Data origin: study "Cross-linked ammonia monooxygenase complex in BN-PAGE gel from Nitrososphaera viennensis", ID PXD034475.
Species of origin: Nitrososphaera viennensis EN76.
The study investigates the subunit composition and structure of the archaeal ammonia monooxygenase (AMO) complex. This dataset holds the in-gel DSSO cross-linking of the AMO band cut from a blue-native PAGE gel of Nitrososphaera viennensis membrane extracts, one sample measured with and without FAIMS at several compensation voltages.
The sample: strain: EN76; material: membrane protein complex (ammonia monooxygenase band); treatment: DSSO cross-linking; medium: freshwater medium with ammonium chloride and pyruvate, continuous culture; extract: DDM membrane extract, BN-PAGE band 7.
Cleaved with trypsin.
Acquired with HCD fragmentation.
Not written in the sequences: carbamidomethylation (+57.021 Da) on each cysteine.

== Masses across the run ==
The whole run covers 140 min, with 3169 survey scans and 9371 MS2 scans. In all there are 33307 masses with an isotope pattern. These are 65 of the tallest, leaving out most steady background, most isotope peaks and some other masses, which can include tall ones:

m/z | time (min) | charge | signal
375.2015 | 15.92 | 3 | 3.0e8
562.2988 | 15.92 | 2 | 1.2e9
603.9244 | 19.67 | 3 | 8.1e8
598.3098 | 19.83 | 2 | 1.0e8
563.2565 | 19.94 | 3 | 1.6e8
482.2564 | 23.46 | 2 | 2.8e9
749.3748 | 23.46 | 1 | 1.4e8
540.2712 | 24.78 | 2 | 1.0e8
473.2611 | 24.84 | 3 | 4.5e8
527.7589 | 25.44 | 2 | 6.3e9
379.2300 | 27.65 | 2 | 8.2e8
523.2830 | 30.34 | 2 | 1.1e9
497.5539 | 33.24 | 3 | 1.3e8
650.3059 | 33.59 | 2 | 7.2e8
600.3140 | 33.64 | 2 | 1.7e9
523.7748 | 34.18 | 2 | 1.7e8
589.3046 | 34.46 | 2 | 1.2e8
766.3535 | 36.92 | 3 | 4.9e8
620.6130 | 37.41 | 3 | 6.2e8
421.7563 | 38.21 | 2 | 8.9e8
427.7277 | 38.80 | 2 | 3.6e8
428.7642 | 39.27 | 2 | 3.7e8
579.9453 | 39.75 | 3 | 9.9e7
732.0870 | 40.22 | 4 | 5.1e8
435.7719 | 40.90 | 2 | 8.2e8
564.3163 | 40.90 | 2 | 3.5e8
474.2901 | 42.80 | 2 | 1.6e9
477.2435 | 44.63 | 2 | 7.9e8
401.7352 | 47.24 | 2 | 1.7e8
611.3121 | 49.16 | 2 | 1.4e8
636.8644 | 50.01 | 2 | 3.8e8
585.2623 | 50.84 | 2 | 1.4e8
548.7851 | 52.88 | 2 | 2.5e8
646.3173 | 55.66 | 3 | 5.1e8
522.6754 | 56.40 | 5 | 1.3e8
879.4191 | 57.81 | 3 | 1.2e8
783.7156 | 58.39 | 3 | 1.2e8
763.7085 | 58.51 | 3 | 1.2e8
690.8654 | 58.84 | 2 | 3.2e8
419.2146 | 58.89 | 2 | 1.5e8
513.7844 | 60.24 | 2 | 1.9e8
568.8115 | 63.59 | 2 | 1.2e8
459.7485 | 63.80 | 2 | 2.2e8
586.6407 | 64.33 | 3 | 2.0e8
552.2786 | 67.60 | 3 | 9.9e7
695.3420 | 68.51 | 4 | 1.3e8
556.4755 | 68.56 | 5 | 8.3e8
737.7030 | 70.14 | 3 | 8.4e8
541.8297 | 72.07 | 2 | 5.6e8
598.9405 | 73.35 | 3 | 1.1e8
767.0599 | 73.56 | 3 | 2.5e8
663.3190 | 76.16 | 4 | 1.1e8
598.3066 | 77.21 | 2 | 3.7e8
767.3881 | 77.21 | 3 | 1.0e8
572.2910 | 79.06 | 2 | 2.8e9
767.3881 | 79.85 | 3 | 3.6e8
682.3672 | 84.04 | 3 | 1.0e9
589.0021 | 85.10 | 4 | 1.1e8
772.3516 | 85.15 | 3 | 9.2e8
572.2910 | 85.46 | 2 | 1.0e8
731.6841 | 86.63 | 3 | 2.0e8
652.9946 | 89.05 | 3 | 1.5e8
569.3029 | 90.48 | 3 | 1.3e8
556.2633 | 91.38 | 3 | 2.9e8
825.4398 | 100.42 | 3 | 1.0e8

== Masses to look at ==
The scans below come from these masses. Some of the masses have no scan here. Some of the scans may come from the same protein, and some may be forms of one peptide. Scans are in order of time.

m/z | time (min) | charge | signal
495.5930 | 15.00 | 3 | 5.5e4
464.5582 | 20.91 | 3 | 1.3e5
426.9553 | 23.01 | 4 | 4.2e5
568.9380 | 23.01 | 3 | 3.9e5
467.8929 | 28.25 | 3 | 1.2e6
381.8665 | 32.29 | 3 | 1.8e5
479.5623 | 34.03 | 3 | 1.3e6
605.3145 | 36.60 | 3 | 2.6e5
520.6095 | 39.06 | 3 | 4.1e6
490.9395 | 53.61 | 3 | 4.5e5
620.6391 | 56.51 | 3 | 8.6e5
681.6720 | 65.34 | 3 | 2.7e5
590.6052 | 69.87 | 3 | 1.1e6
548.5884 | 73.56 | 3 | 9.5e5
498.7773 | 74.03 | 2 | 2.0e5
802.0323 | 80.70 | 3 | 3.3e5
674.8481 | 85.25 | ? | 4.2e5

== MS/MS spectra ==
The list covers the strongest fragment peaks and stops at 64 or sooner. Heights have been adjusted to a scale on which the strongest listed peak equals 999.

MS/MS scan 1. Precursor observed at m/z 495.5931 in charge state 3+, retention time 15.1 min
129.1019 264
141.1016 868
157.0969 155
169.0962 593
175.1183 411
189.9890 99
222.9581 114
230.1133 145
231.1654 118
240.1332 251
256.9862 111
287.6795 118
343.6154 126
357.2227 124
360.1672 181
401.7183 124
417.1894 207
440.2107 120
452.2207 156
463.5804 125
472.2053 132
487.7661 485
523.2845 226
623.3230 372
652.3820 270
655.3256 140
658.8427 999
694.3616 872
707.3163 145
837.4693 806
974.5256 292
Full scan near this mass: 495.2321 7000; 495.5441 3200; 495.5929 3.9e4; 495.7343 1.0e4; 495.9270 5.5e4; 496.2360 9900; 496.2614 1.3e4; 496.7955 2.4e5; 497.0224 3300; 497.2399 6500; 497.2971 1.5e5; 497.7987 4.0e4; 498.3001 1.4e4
Peptide: PAAAEAHGQHQLVR
Conf.: near certain
Assignments: 141.1016 a2, 169.0962 b2, 175.1183 y1, 240.1332 b3, 440.2107 b5, 487.7661 y8^2, 523.2845 y9^2, 623.3230 y11^2, 652.3820 y5, 658.8427 y12^2, 694.3616 y13^2, 837.4693 y7, 974.5256 y8

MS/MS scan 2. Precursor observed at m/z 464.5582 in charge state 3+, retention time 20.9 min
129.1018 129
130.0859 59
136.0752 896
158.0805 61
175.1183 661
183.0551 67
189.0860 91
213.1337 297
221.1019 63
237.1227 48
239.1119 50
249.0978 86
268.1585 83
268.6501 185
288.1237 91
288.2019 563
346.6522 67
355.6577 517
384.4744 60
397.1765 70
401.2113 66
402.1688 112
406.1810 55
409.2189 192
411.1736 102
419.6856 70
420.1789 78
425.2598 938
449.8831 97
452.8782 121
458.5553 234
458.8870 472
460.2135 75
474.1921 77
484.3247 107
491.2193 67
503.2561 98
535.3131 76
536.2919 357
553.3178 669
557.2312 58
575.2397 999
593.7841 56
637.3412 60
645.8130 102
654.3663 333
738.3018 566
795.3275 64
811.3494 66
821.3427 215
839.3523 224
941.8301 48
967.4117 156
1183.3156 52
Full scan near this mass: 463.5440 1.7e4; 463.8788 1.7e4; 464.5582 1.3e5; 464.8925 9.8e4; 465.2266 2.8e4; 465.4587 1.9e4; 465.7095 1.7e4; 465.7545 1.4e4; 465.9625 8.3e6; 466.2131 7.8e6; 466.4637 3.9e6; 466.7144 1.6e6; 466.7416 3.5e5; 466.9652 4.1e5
Peptide: TSRDDYTQHLR
Conf.: near certain
Assignments: 136.0752 imm. Y, 175.1183 y1, 189.0860 b2, 213.1337 y3^2, 268.6501 y4-NH3^2, 288.1237 b5^2, 288.2019 y2, 409.2189 y6^2, 411.1736 b7-H2O^2, 420.1789 b7^2, 425.2598 y3, 458.5553 precursor-H2O^3, 458.8870 precursor-NH3^3, 460.2135 b4, 474.1921 internal-SRDD, 536.2919 y4-NH3, 553.3178 y4, 557.2312 b5-H2O, 575.2397 b5, 593.7841 y9-NH3^2, 637.3412 y5-NH3, 645.8130 y10^2, 654.3663 y5, 738.3018 b6, 821.3427 b7-H2O, 839.3523 b7, 967.4117 b8

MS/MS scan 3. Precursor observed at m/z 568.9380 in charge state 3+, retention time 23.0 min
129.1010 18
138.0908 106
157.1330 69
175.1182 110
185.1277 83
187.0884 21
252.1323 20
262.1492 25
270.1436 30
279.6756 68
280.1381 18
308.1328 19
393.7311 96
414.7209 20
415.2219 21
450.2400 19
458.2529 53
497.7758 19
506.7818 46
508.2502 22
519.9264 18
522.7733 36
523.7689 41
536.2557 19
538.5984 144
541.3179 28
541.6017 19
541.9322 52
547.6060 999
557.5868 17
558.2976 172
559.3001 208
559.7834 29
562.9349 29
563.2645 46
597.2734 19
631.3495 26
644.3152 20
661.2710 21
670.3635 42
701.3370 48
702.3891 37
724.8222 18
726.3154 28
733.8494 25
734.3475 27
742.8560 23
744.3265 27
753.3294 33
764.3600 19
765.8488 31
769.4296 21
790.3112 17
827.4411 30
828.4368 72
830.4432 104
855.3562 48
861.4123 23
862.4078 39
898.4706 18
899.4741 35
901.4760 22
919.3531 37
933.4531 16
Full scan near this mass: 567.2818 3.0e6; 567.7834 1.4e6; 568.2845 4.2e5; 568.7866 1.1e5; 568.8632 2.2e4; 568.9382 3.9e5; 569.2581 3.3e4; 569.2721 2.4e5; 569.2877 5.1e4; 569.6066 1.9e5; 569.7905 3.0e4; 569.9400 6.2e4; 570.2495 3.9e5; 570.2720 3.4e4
Peptide: M(ox)RNNEEEVENLRR
Conf.: near certain
Assignments: 175.1182 y1, 279.6756 y4^2, 393.7311 y6^2, 458.2529 y7^2, 519.9264 y12^3, 522.7733 y8^2, 541.3179 y4-NH3, 547.6060 precursor-CH4SO^3, 562.9349 precursor-H2O^3, 563.2645 precursor-NH3^3, 597.2734 b5-CH4SO, 644.3152 y10^2, 661.2710 b5, 670.3635 y5-NH3, 701.3370 y11^2, 726.3154 b6-CH4SO, 765.8488 b12^2, 769.4296 y6-NH3, 790.3112 b6, 855.3562 b7-CH4SO, 898.4706 y7-NH3, 919.3531 b7

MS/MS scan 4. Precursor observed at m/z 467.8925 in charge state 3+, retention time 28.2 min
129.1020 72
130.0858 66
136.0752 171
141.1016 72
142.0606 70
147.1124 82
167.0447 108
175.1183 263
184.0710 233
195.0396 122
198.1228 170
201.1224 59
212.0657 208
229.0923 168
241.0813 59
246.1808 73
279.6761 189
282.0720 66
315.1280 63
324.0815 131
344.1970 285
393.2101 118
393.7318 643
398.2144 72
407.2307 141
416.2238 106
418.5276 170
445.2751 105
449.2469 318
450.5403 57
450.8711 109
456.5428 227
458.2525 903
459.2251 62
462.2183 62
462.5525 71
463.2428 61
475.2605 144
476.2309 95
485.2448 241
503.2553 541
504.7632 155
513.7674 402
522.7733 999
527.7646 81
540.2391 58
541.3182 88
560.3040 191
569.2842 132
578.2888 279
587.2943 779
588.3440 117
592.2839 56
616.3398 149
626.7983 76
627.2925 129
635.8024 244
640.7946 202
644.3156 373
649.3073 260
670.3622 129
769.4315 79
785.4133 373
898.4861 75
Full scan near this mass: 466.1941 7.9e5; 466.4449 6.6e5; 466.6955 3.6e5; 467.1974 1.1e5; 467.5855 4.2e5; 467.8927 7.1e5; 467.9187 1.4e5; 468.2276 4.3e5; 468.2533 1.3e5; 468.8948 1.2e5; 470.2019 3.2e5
Against scan 3, this peptide measures about 303.14 Da lighter. Recurring here: that scan's y1, y4^2, y6^2, y7^2, y8^2 and y10^2.
Peptide: NNEEEVENLRR
Conf.: near certain
Assignments: 175.1183 y1, 212.0657 b2-NH3, 229.0923 b2, 279.6761 y4^2, 344.1970 y5^2, 393.7318 y6^2, 449.2469 y7-H2O^2, 458.2525 y7^2, 462.2183 precursor-NH3^3, 462.5525 precursor-NH3^3+i, 513.7674 y8-H2O^2, 522.7733 y8^2, 541.3182 y4-NH3, 578.2888 y9-H2O^2, 587.2943 y9^2, 635.8024 y10-NH3^2, 644.3156 y10^2, 670.3622 y5-NH3, 769.4315 y6-NH3

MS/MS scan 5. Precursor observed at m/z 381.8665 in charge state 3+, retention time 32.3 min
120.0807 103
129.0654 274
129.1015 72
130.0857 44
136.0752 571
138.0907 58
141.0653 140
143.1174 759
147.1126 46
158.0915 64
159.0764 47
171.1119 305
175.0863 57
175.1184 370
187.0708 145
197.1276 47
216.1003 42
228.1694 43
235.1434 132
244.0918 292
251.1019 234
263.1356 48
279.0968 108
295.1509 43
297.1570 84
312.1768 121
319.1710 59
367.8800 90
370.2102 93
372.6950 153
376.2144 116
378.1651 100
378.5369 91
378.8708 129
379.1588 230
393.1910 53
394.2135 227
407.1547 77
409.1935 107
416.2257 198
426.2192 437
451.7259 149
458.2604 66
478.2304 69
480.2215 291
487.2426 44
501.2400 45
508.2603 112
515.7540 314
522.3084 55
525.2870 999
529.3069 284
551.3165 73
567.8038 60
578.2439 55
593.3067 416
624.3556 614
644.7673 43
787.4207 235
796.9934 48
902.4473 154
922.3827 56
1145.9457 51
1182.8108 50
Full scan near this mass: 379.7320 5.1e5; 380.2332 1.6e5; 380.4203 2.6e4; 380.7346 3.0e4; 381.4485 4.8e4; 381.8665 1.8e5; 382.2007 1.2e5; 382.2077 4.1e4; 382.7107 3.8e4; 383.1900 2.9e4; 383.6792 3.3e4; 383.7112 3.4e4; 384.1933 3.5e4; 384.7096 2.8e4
Peptide: LGADYVVNHR
Conf.: near certain
Assignments: 129.0654 internal-GA, 136.0752 imm. Y, 143.1174 a2, 158.0915 y1-NH3, 159.0764 internal-AD-CO, 171.1119 b2, 175.1184 y1, 187.0708 internal-AD, 235.1434 internal-YV-CO, 244.0918 internal-GAD, 251.1019 internal-DY-CO, 263.1356 internal-YV, 279.0968 internal-DY, 295.1509 y2-NH3, 312.1768 y2, 378.1651 internal-DYV, 394.2135 y6^2, 407.1547 internal-GADY, 409.1935 y3-NH3, 426.2192 y3, 451.7259 y7^2, 487.2426 y8^2, 508.2603 y4-NH3, 515.7540 y9^2, 525.2870 y4, 624.3556 y5, 787.4207 y6, 902.4473 y7

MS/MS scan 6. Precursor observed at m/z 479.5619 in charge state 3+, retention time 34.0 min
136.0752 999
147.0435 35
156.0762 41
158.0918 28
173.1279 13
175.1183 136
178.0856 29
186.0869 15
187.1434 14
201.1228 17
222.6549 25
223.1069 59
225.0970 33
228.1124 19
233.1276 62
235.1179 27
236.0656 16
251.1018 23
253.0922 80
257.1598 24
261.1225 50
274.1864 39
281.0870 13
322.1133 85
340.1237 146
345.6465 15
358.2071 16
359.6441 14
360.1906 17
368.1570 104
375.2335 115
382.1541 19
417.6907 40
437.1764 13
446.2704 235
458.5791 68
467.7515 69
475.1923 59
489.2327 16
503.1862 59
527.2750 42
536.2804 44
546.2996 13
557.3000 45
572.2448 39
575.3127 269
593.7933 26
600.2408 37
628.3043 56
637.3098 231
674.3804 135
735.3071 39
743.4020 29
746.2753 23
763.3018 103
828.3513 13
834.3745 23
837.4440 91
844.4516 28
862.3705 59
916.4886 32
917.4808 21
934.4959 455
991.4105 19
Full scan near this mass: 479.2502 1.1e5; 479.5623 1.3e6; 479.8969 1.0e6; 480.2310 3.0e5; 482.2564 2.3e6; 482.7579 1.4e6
Peptide: YSDHPYVEATVR
Conf.: near certain
Assignments: 136.0752 imm. Y, 158.0918 y1-NH3, 173.1279 internal-TV-CO, 175.1183 y1, 201.1228 internal-TV, 223.1069 a2, 225.0970 internal-DH-CO, 233.1276 internal-PY-CO, 235.1179 internal-HP, 251.1018 b2, 253.0922 internal-DH, 257.1598 y2-NH3, 261.1225 internal-PY, 274.1864 y2, 322.1133 internal-SDH-H2O, 340.1237 internal-SDH, 358.2071 y3-NH3, 360.1906 internal-PYV, 375.2335 y3, 382.1541 b6^2, 437.1764 internal-SDHP, 446.2704 y4, 467.7515 y8^2, 475.1923 a4, 489.2327 internal-PYVE, 503.1862 b4, 527.2750 y9-H2O^2, 536.2804 y9^2, 557.3000 y5-H2O, 572.2448 a5, 575.3127 y5, 593.7933 y10^2, 600.2408 b5, 628.3043 y11-H2O^2, 637.3098 y11^2, 674.3804 y6, 735.3071 a6, 763.3018 b6, 834.3745 a7, 837.4440 y7, 862.3705 b7, 916.4886 y8-H2O, 934.4959 y8, 991.4105 b8

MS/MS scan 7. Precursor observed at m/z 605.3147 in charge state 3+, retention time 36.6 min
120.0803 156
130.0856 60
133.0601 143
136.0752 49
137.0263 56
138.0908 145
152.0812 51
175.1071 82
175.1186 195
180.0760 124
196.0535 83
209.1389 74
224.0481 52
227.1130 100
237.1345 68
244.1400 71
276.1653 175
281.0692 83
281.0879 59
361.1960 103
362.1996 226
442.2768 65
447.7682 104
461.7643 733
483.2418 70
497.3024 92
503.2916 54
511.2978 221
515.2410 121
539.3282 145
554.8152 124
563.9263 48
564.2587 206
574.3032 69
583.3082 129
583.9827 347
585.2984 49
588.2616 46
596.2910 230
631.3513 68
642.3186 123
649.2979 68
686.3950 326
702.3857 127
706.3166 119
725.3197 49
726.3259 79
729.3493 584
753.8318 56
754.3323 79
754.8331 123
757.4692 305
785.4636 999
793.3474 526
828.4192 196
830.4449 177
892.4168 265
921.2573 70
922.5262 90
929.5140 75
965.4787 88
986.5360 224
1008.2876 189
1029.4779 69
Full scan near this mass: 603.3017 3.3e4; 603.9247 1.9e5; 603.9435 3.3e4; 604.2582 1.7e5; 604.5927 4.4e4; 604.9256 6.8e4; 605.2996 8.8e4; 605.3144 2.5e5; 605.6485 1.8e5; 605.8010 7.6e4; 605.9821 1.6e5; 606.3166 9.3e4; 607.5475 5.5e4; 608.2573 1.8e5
Peptide: SRPVVFVHVSGPM(ox)ETR
Conf.: near certain
Assignments: 120.0803 imm. F, 175.1186 y1, 209.1389 internal-VH-CO, 227.1130 b2-NH3, 237.1345 internal-VH, 244.1400 b2, 276.1653 y2, 461.7643 b8^2, 483.2418 y9-CH4SO^2, 511.2978 b9^2, 515.2410 y9^2, 539.3282 b5, 554.8152 b10^2, 583.9827 precursor-CH4SO^3, 585.2984 y5-CH4SO, 642.3186 y6-CH4SO, 649.2979 y5, 686.3950 b6, 706.3166 y6, 729.3493 y7-CH4SO, 757.4692 a7, 785.4636 b7, 793.3474 y7, 828.4192 y8-CH4SO, 892.4168 y8, 922.5262 b8, 965.4787 y9-CH4SO, 1029.4779 y9

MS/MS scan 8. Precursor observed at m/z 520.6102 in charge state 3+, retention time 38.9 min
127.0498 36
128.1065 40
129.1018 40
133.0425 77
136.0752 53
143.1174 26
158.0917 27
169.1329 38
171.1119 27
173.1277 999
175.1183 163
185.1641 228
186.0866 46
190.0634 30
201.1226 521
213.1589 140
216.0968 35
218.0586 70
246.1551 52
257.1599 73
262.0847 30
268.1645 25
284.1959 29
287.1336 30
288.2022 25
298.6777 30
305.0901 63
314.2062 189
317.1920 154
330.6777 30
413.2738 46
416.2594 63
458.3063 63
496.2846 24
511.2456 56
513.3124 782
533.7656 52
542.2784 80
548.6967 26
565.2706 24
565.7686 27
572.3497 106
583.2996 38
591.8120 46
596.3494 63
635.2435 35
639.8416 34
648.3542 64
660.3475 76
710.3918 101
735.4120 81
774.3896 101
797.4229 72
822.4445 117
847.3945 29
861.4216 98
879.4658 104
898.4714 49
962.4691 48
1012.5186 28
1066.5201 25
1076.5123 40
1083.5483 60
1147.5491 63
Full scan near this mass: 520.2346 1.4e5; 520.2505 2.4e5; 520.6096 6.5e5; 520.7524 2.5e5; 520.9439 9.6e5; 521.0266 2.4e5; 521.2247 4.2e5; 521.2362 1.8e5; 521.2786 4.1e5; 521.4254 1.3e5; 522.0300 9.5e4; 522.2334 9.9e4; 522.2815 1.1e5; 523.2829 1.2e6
Peptide: TVLVANTSNM(ox)PVAAR
Conf.: near certain
Assignments: 143.1174 internal-VA-CO, 158.0917 y1-NH3, 171.1119 internal-VA, 173.1277 a2, 175.1183 y1, 185.1641 internal-VL-CO, 186.0866 internal-AN, 201.1226 b2, 213.1589 internal-VL, 216.0968 internal-NT, 246.1551 y2, 257.1599 y5^2, 262.0847 internal-NM(ox), 268.1645 internal-PVA, 284.1959 internal-LVA, 287.1336 internal-ANT, 298.6777 y6-CH4SO^2, 314.2062 b3, 317.1920 y3, 330.6777 y6^2, 413.2738 b4, 416.2594 y4, 496.2846 y5-NH3, 513.3124 y5, 565.2706 y11-H2O^2, 565.7686 y11-NH3^2, 596.3494 y6-CH4SO, 660.3475 y6, 710.3918 y7-CH4SO, 774.3896 y7, 797.4229 y8-CH4SO, 861.4216 y8, 898.4714 y9-CH4SO, 962.4691 y9, 1012.5186 y10-CH4SO, 1076.5123 y10, 1083.5483 y11-CH4SO, 1147.5491 y11

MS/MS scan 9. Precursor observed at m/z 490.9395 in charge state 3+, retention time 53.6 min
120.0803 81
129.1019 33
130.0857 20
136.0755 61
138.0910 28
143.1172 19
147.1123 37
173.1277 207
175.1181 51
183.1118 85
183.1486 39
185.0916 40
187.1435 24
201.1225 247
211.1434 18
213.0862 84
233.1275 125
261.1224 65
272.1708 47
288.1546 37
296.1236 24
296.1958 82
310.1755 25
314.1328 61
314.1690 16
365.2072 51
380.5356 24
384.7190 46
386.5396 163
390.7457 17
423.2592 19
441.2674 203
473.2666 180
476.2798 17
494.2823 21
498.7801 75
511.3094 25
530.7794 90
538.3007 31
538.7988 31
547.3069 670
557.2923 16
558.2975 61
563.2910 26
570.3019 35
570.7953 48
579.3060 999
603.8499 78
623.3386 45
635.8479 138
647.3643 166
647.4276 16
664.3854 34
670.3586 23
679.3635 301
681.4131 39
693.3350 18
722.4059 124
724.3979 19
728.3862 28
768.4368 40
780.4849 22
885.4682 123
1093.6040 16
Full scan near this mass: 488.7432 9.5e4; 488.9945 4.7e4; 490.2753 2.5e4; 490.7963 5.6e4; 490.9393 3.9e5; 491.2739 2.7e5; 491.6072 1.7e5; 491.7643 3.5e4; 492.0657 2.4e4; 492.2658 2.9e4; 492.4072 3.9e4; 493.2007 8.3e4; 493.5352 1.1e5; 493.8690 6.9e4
Peptide: ISIPDTVGIM(ox)RPR
Conf.: near certain
Assignments: 173.1277 a2, 175.1181 y1, 183.1118 b2-H2O, 183.1486 internal-IP-CO, 185.0916 internal-PD-CO, 201.1225 b2, 211.1434 internal-IP, 213.0862 internal-PD, 272.1708 y2, 288.1546 y4^2, 296.1236 internal-PDT-H2O, 296.1958 b3-H2O, 314.1328 internal-PDT, 386.5396 y10^3, 441.2674 y8-CH4SO^2, 473.2666 y8^2, 498.7801 y9-CH4SO^2, 511.3094 y4-CH4SO, 530.7794 y9^2, 547.3069 y10-CH4SO^2, 557.2923 y4-H2O, 570.3019 y10-H2O^2, 570.7953 y10-NH3^2, 579.3060 y10^2, 603.8499 y11-CH4SO^2, 635.8479 y11^2, 647.3643 y12-CH4SO^2, 670.3586 y12-H2O^2, 679.3635 y12^2, 681.4131 y6-CH4SO, 728.3862 y6-NH3, 780.4849 y7-CH4SO, 1093.6040 y10-CH4SO

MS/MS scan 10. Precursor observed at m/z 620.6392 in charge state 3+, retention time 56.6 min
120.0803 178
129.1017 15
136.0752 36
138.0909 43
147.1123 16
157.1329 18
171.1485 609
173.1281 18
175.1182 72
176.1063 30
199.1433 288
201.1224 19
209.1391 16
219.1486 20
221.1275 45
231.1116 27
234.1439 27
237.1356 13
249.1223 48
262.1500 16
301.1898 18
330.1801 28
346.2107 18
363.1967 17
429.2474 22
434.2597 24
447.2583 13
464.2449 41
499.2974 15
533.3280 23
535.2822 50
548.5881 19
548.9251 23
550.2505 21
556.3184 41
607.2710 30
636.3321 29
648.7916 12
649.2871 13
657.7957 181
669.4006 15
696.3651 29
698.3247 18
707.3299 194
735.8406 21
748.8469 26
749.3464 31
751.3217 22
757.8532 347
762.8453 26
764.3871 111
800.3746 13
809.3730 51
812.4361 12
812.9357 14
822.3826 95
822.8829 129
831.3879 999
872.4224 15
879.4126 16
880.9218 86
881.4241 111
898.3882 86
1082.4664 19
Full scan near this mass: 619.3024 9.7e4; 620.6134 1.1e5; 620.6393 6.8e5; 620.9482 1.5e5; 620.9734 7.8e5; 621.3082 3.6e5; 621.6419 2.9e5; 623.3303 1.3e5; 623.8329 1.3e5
Peptide: VVFTVTNPTDQTATTSR + a sodium ion in place of a proton (+21.982 Da) (site open)
Conf.: very likely
Assignments: 120.0803 imm. F, 171.1485 a2, 173.1281 internal-TV-CO, 175.1182 y1, 199.1433 b2, 201.1224 internal-TV, 221.1275 internal-FT-CO, 231.1116 internal-FT-H2O, 249.1223 internal-FT, 262.1500 y2, 346.2107 b3, 363.1967 y3, 429.2474 b4-H2O, 447.2583 b4, 464.2449 y4, 535.2822 y5, 550.2505 y10^2, 607.2710 y11^2, 636.3321 y6, 648.7916 y12-H2O^2, 649.2871 y12-NH3^2, 657.7957 y12^2, 698.3247 y13-H2O^2, 707.3299 y13^2, 748.8469 y14-H2O^2, 749.3464 y14-NH3^2, 757.8532 y14^2, 764.3871 y7, 822.3826 y15-H2O^2, 822.8829 y15-H2O^2+i, 831.3879 y15^2, 880.9218 y16^2, 881.4241 y16^2+i, 1082.4664 y10-NH3

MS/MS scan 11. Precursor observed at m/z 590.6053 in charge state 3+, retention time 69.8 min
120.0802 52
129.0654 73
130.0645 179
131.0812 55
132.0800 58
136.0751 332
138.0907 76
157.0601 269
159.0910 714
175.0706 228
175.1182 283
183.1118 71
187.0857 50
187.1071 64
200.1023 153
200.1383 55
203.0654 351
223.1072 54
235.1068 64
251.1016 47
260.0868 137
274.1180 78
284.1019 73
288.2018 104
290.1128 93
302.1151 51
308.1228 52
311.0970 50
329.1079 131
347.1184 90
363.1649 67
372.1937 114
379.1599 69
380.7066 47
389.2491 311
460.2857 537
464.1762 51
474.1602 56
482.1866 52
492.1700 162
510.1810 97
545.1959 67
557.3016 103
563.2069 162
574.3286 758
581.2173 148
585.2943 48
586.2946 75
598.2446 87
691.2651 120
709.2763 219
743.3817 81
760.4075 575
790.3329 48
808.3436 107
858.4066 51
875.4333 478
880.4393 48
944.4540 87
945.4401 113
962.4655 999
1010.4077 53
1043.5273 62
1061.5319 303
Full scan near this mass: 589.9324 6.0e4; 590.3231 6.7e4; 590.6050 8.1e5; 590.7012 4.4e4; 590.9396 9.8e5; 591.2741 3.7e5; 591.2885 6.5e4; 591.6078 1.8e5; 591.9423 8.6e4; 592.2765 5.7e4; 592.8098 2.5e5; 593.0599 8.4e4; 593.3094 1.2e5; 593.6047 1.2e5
Peptide: SDGSYAQVSDWNATLR
Conf.: near certain
Assignments: 136.0751 imm. Y, 159.0910 imm. W, 175.0706 a2, 175.1182 y1, 187.1071 internal-VS, 200.1023 internal-AQ, 203.0654 b2, 223.1072 internal-SY-CO, 235.1068 internal-YA, 251.1016 internal-SY, 260.0868 b3, 274.1180 internal-DW-CO, 288.2018 y2, 290.1128 internal-GSY-H2O, 302.1151 internal-DW, 308.1228 internal-GSY, 329.1079 b4-H2O, 347.1184 b4, 363.1649 internal-YAQ, 372.1937 y6-NH3^2, 379.1599 internal-GSYA, 380.7066 y6^2, 389.2491 y3, 460.2857 y4, 482.1866 a5, 492.1700 b5-H2O, 510.1810 b5, 557.3016 y5-NH3, 563.2069 b6-H2O, 574.3286 y5, 581.2173 b6, 586.2946 y10-H2O^2, 691.2651 b7-H2O, 709.2763 b7, 743.3817 y6-NH3, 760.4075 y6, 790.3329 b8-H2O, 808.3436 b8, 858.4066 y7-NH3, 875.4333 y7, 944.4540 y8-H2O, 945.4401 y8-NH3, 962.4655 y8, 1010.4077 b10, 1043.5273 y9-H2O, 1061.5319 y9

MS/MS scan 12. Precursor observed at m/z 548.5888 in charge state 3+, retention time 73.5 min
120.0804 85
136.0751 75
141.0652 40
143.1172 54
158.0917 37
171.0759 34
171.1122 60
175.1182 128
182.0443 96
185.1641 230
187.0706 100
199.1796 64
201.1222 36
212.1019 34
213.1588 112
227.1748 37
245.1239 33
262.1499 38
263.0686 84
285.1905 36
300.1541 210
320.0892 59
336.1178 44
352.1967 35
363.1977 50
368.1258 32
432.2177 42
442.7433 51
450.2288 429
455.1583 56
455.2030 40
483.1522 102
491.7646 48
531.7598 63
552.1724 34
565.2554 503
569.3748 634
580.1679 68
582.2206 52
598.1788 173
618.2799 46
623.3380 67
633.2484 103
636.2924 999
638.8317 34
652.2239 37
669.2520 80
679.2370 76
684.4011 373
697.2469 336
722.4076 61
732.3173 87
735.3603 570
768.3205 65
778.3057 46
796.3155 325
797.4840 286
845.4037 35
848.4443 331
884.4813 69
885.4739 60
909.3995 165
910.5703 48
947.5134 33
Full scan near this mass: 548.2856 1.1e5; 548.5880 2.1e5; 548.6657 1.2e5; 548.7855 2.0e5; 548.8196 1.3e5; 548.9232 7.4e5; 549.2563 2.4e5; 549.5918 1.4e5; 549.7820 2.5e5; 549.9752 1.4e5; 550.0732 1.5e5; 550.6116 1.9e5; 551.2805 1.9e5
Peptide: DM(ox)GYDVVLVADSTSR
Conf.: near certain
Assignments: 136.0751 imm. Y, 143.1172 internal-VA-CO, 158.0917 y1-NH3, 171.1122 internal-VA, 175.1182 y1, 185.1641 internal-VL-CO, 187.0706 internal-AD, 213.1588 internal-VL, 245.1239 y2-NH3, 262.1499 y2, 263.0686 b2, 320.0892 b3, 336.1178 internal-GYD, 363.1977 y3, 368.1258 internal-M(ox)GY, 432.2177 y4-H2O, 450.2288 y4, 455.1583 a4, 483.1522 b4, 565.2554 y5, 580.1679 b5-H2O, 598.1788 b5, 618.2799 y6-H2O, 633.2484 b6-CH4SO, 636.2924 y6, 669.2520 a6, 679.2370 b6-H2O, 697.2469 b6, 732.3173 b7-CH4SO, 735.3603 y7, 768.3205 a7, 778.3057 b7-H2O, 796.3155 b7, 845.4037 b8-CH4SO, 848.4443 y8, 909.3995 b8, 947.5134 y9

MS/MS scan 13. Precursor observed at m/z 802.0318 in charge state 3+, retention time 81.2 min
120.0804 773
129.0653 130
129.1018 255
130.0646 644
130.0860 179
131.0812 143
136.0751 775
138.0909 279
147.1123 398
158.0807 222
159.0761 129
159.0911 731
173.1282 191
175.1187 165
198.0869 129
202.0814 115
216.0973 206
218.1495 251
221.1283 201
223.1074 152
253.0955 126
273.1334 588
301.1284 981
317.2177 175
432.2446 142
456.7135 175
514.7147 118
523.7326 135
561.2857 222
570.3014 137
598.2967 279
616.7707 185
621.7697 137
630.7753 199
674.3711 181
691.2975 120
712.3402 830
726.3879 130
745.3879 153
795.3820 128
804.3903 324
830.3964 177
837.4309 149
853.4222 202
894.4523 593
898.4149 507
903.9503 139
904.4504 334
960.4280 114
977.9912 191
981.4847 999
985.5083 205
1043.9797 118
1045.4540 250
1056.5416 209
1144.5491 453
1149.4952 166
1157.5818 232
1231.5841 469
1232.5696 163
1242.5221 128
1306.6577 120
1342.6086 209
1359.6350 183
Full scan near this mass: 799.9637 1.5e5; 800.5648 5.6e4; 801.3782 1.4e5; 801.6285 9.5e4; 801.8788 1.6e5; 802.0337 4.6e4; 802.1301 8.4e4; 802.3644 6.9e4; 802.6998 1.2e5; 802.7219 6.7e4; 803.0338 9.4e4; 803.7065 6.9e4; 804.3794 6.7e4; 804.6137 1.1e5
Peptide: HYPSINWM(ox)QSYSGYLEDVAK
Conf.: near certain
Assignments: 129.1018 y1-H2O, 130.0860 y1-NH3, 136.0751 imm. Y, 147.1123 y1, 159.0911 imm. W, 198.0869 internal-QS-H2O, 216.0973 internal-QS, 218.1495 y2, 273.1334 a2, 301.1284 b2, 317.2177 y3, 432.2446 y4, 514.7147 b8-NH3^2, 561.2857 y5, 570.3014 a5, 598.2967 b5, 621.7697 b10-H2O^2, 630.7753 b10^2, 674.3711 y6, 712.3402 b6, 837.4309 y7, 894.4523 y8, 898.4149 b7, 981.4847 y9, 1043.9797 y18-NH3^2, 1045.4540 b8, 1144.5491 y10, 1231.5841 y11, 1242.5221 b10-H2O, 1342.6086 y12-NH3, 1359.6350 y12

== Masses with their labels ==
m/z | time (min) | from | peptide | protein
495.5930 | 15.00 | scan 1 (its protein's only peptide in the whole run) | PAAAEAHGQHQLVR | Putative amino acid transporter (A0A060HP80) (rests on one peptide)
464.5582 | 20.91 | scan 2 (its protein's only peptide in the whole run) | TSRDDYTQHLR | secE (rests on one peptide)
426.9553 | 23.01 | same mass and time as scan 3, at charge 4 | M(ox)RNNEEEVENLRR | Putative phosphate transport regulator (A0A060HGD1)
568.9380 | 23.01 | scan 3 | M(ox)RNNEEEVENLRR | Putative phosphate transport regulator (A0A060HGD1)
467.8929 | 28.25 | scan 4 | NNEEEVENLRR | Putative phosphate transport regulator (A0A060HGD1)
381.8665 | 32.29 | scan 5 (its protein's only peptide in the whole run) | LGADYVVNHR | Putative NAD-dependent alcohol dehydrogenase (A0A060HSL0) (rests on one peptide)
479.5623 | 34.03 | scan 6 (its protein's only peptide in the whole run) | YSDHPYVEATVR | cca (rests on one peptide)
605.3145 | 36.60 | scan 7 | SRPVVFVHVSGPM(ox)ETR | Putative glycosyltransferase (A0A060HM41)
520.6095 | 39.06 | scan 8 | TVLVANTSNM(ox)PVAAR | atpA
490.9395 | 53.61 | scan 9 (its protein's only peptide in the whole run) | ISIPDTVGIM(ox)RPR | cimA (rests on one peptide)
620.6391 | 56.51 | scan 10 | VVFTVTNPTDQTATTSR plus a sodium ion in place of a proton (+21.982 Da), site not determined | Late embryogenesis abundant protein LEA-2 subgroup domain-containing protein (A0A060HQV1)
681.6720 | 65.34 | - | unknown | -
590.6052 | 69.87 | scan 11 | SDGSYAQVSDWNATLR | Uncharacterized protein (A0A060HM90)
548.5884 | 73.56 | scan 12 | DM(ox)GYDVVLVADSTSR | atpA
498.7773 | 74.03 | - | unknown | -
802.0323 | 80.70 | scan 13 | HYPSINWM(ox)QSYSGYLEDVAK | atpA
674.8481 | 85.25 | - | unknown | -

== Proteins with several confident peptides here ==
- Scans 3 and 4: 2 peptides of Putative phosphate transport regulator (NVIE_0472, A0A060HGD1). These scans cover residues 54-66 of its 217 residues.
- Scans 8, 12 and 13: 3 peptides of A-type ATP synthase subunit A (atpA, A0A060HN08). These scans cover residues 292-306, 322-336 and 427-446 of its 600 residues.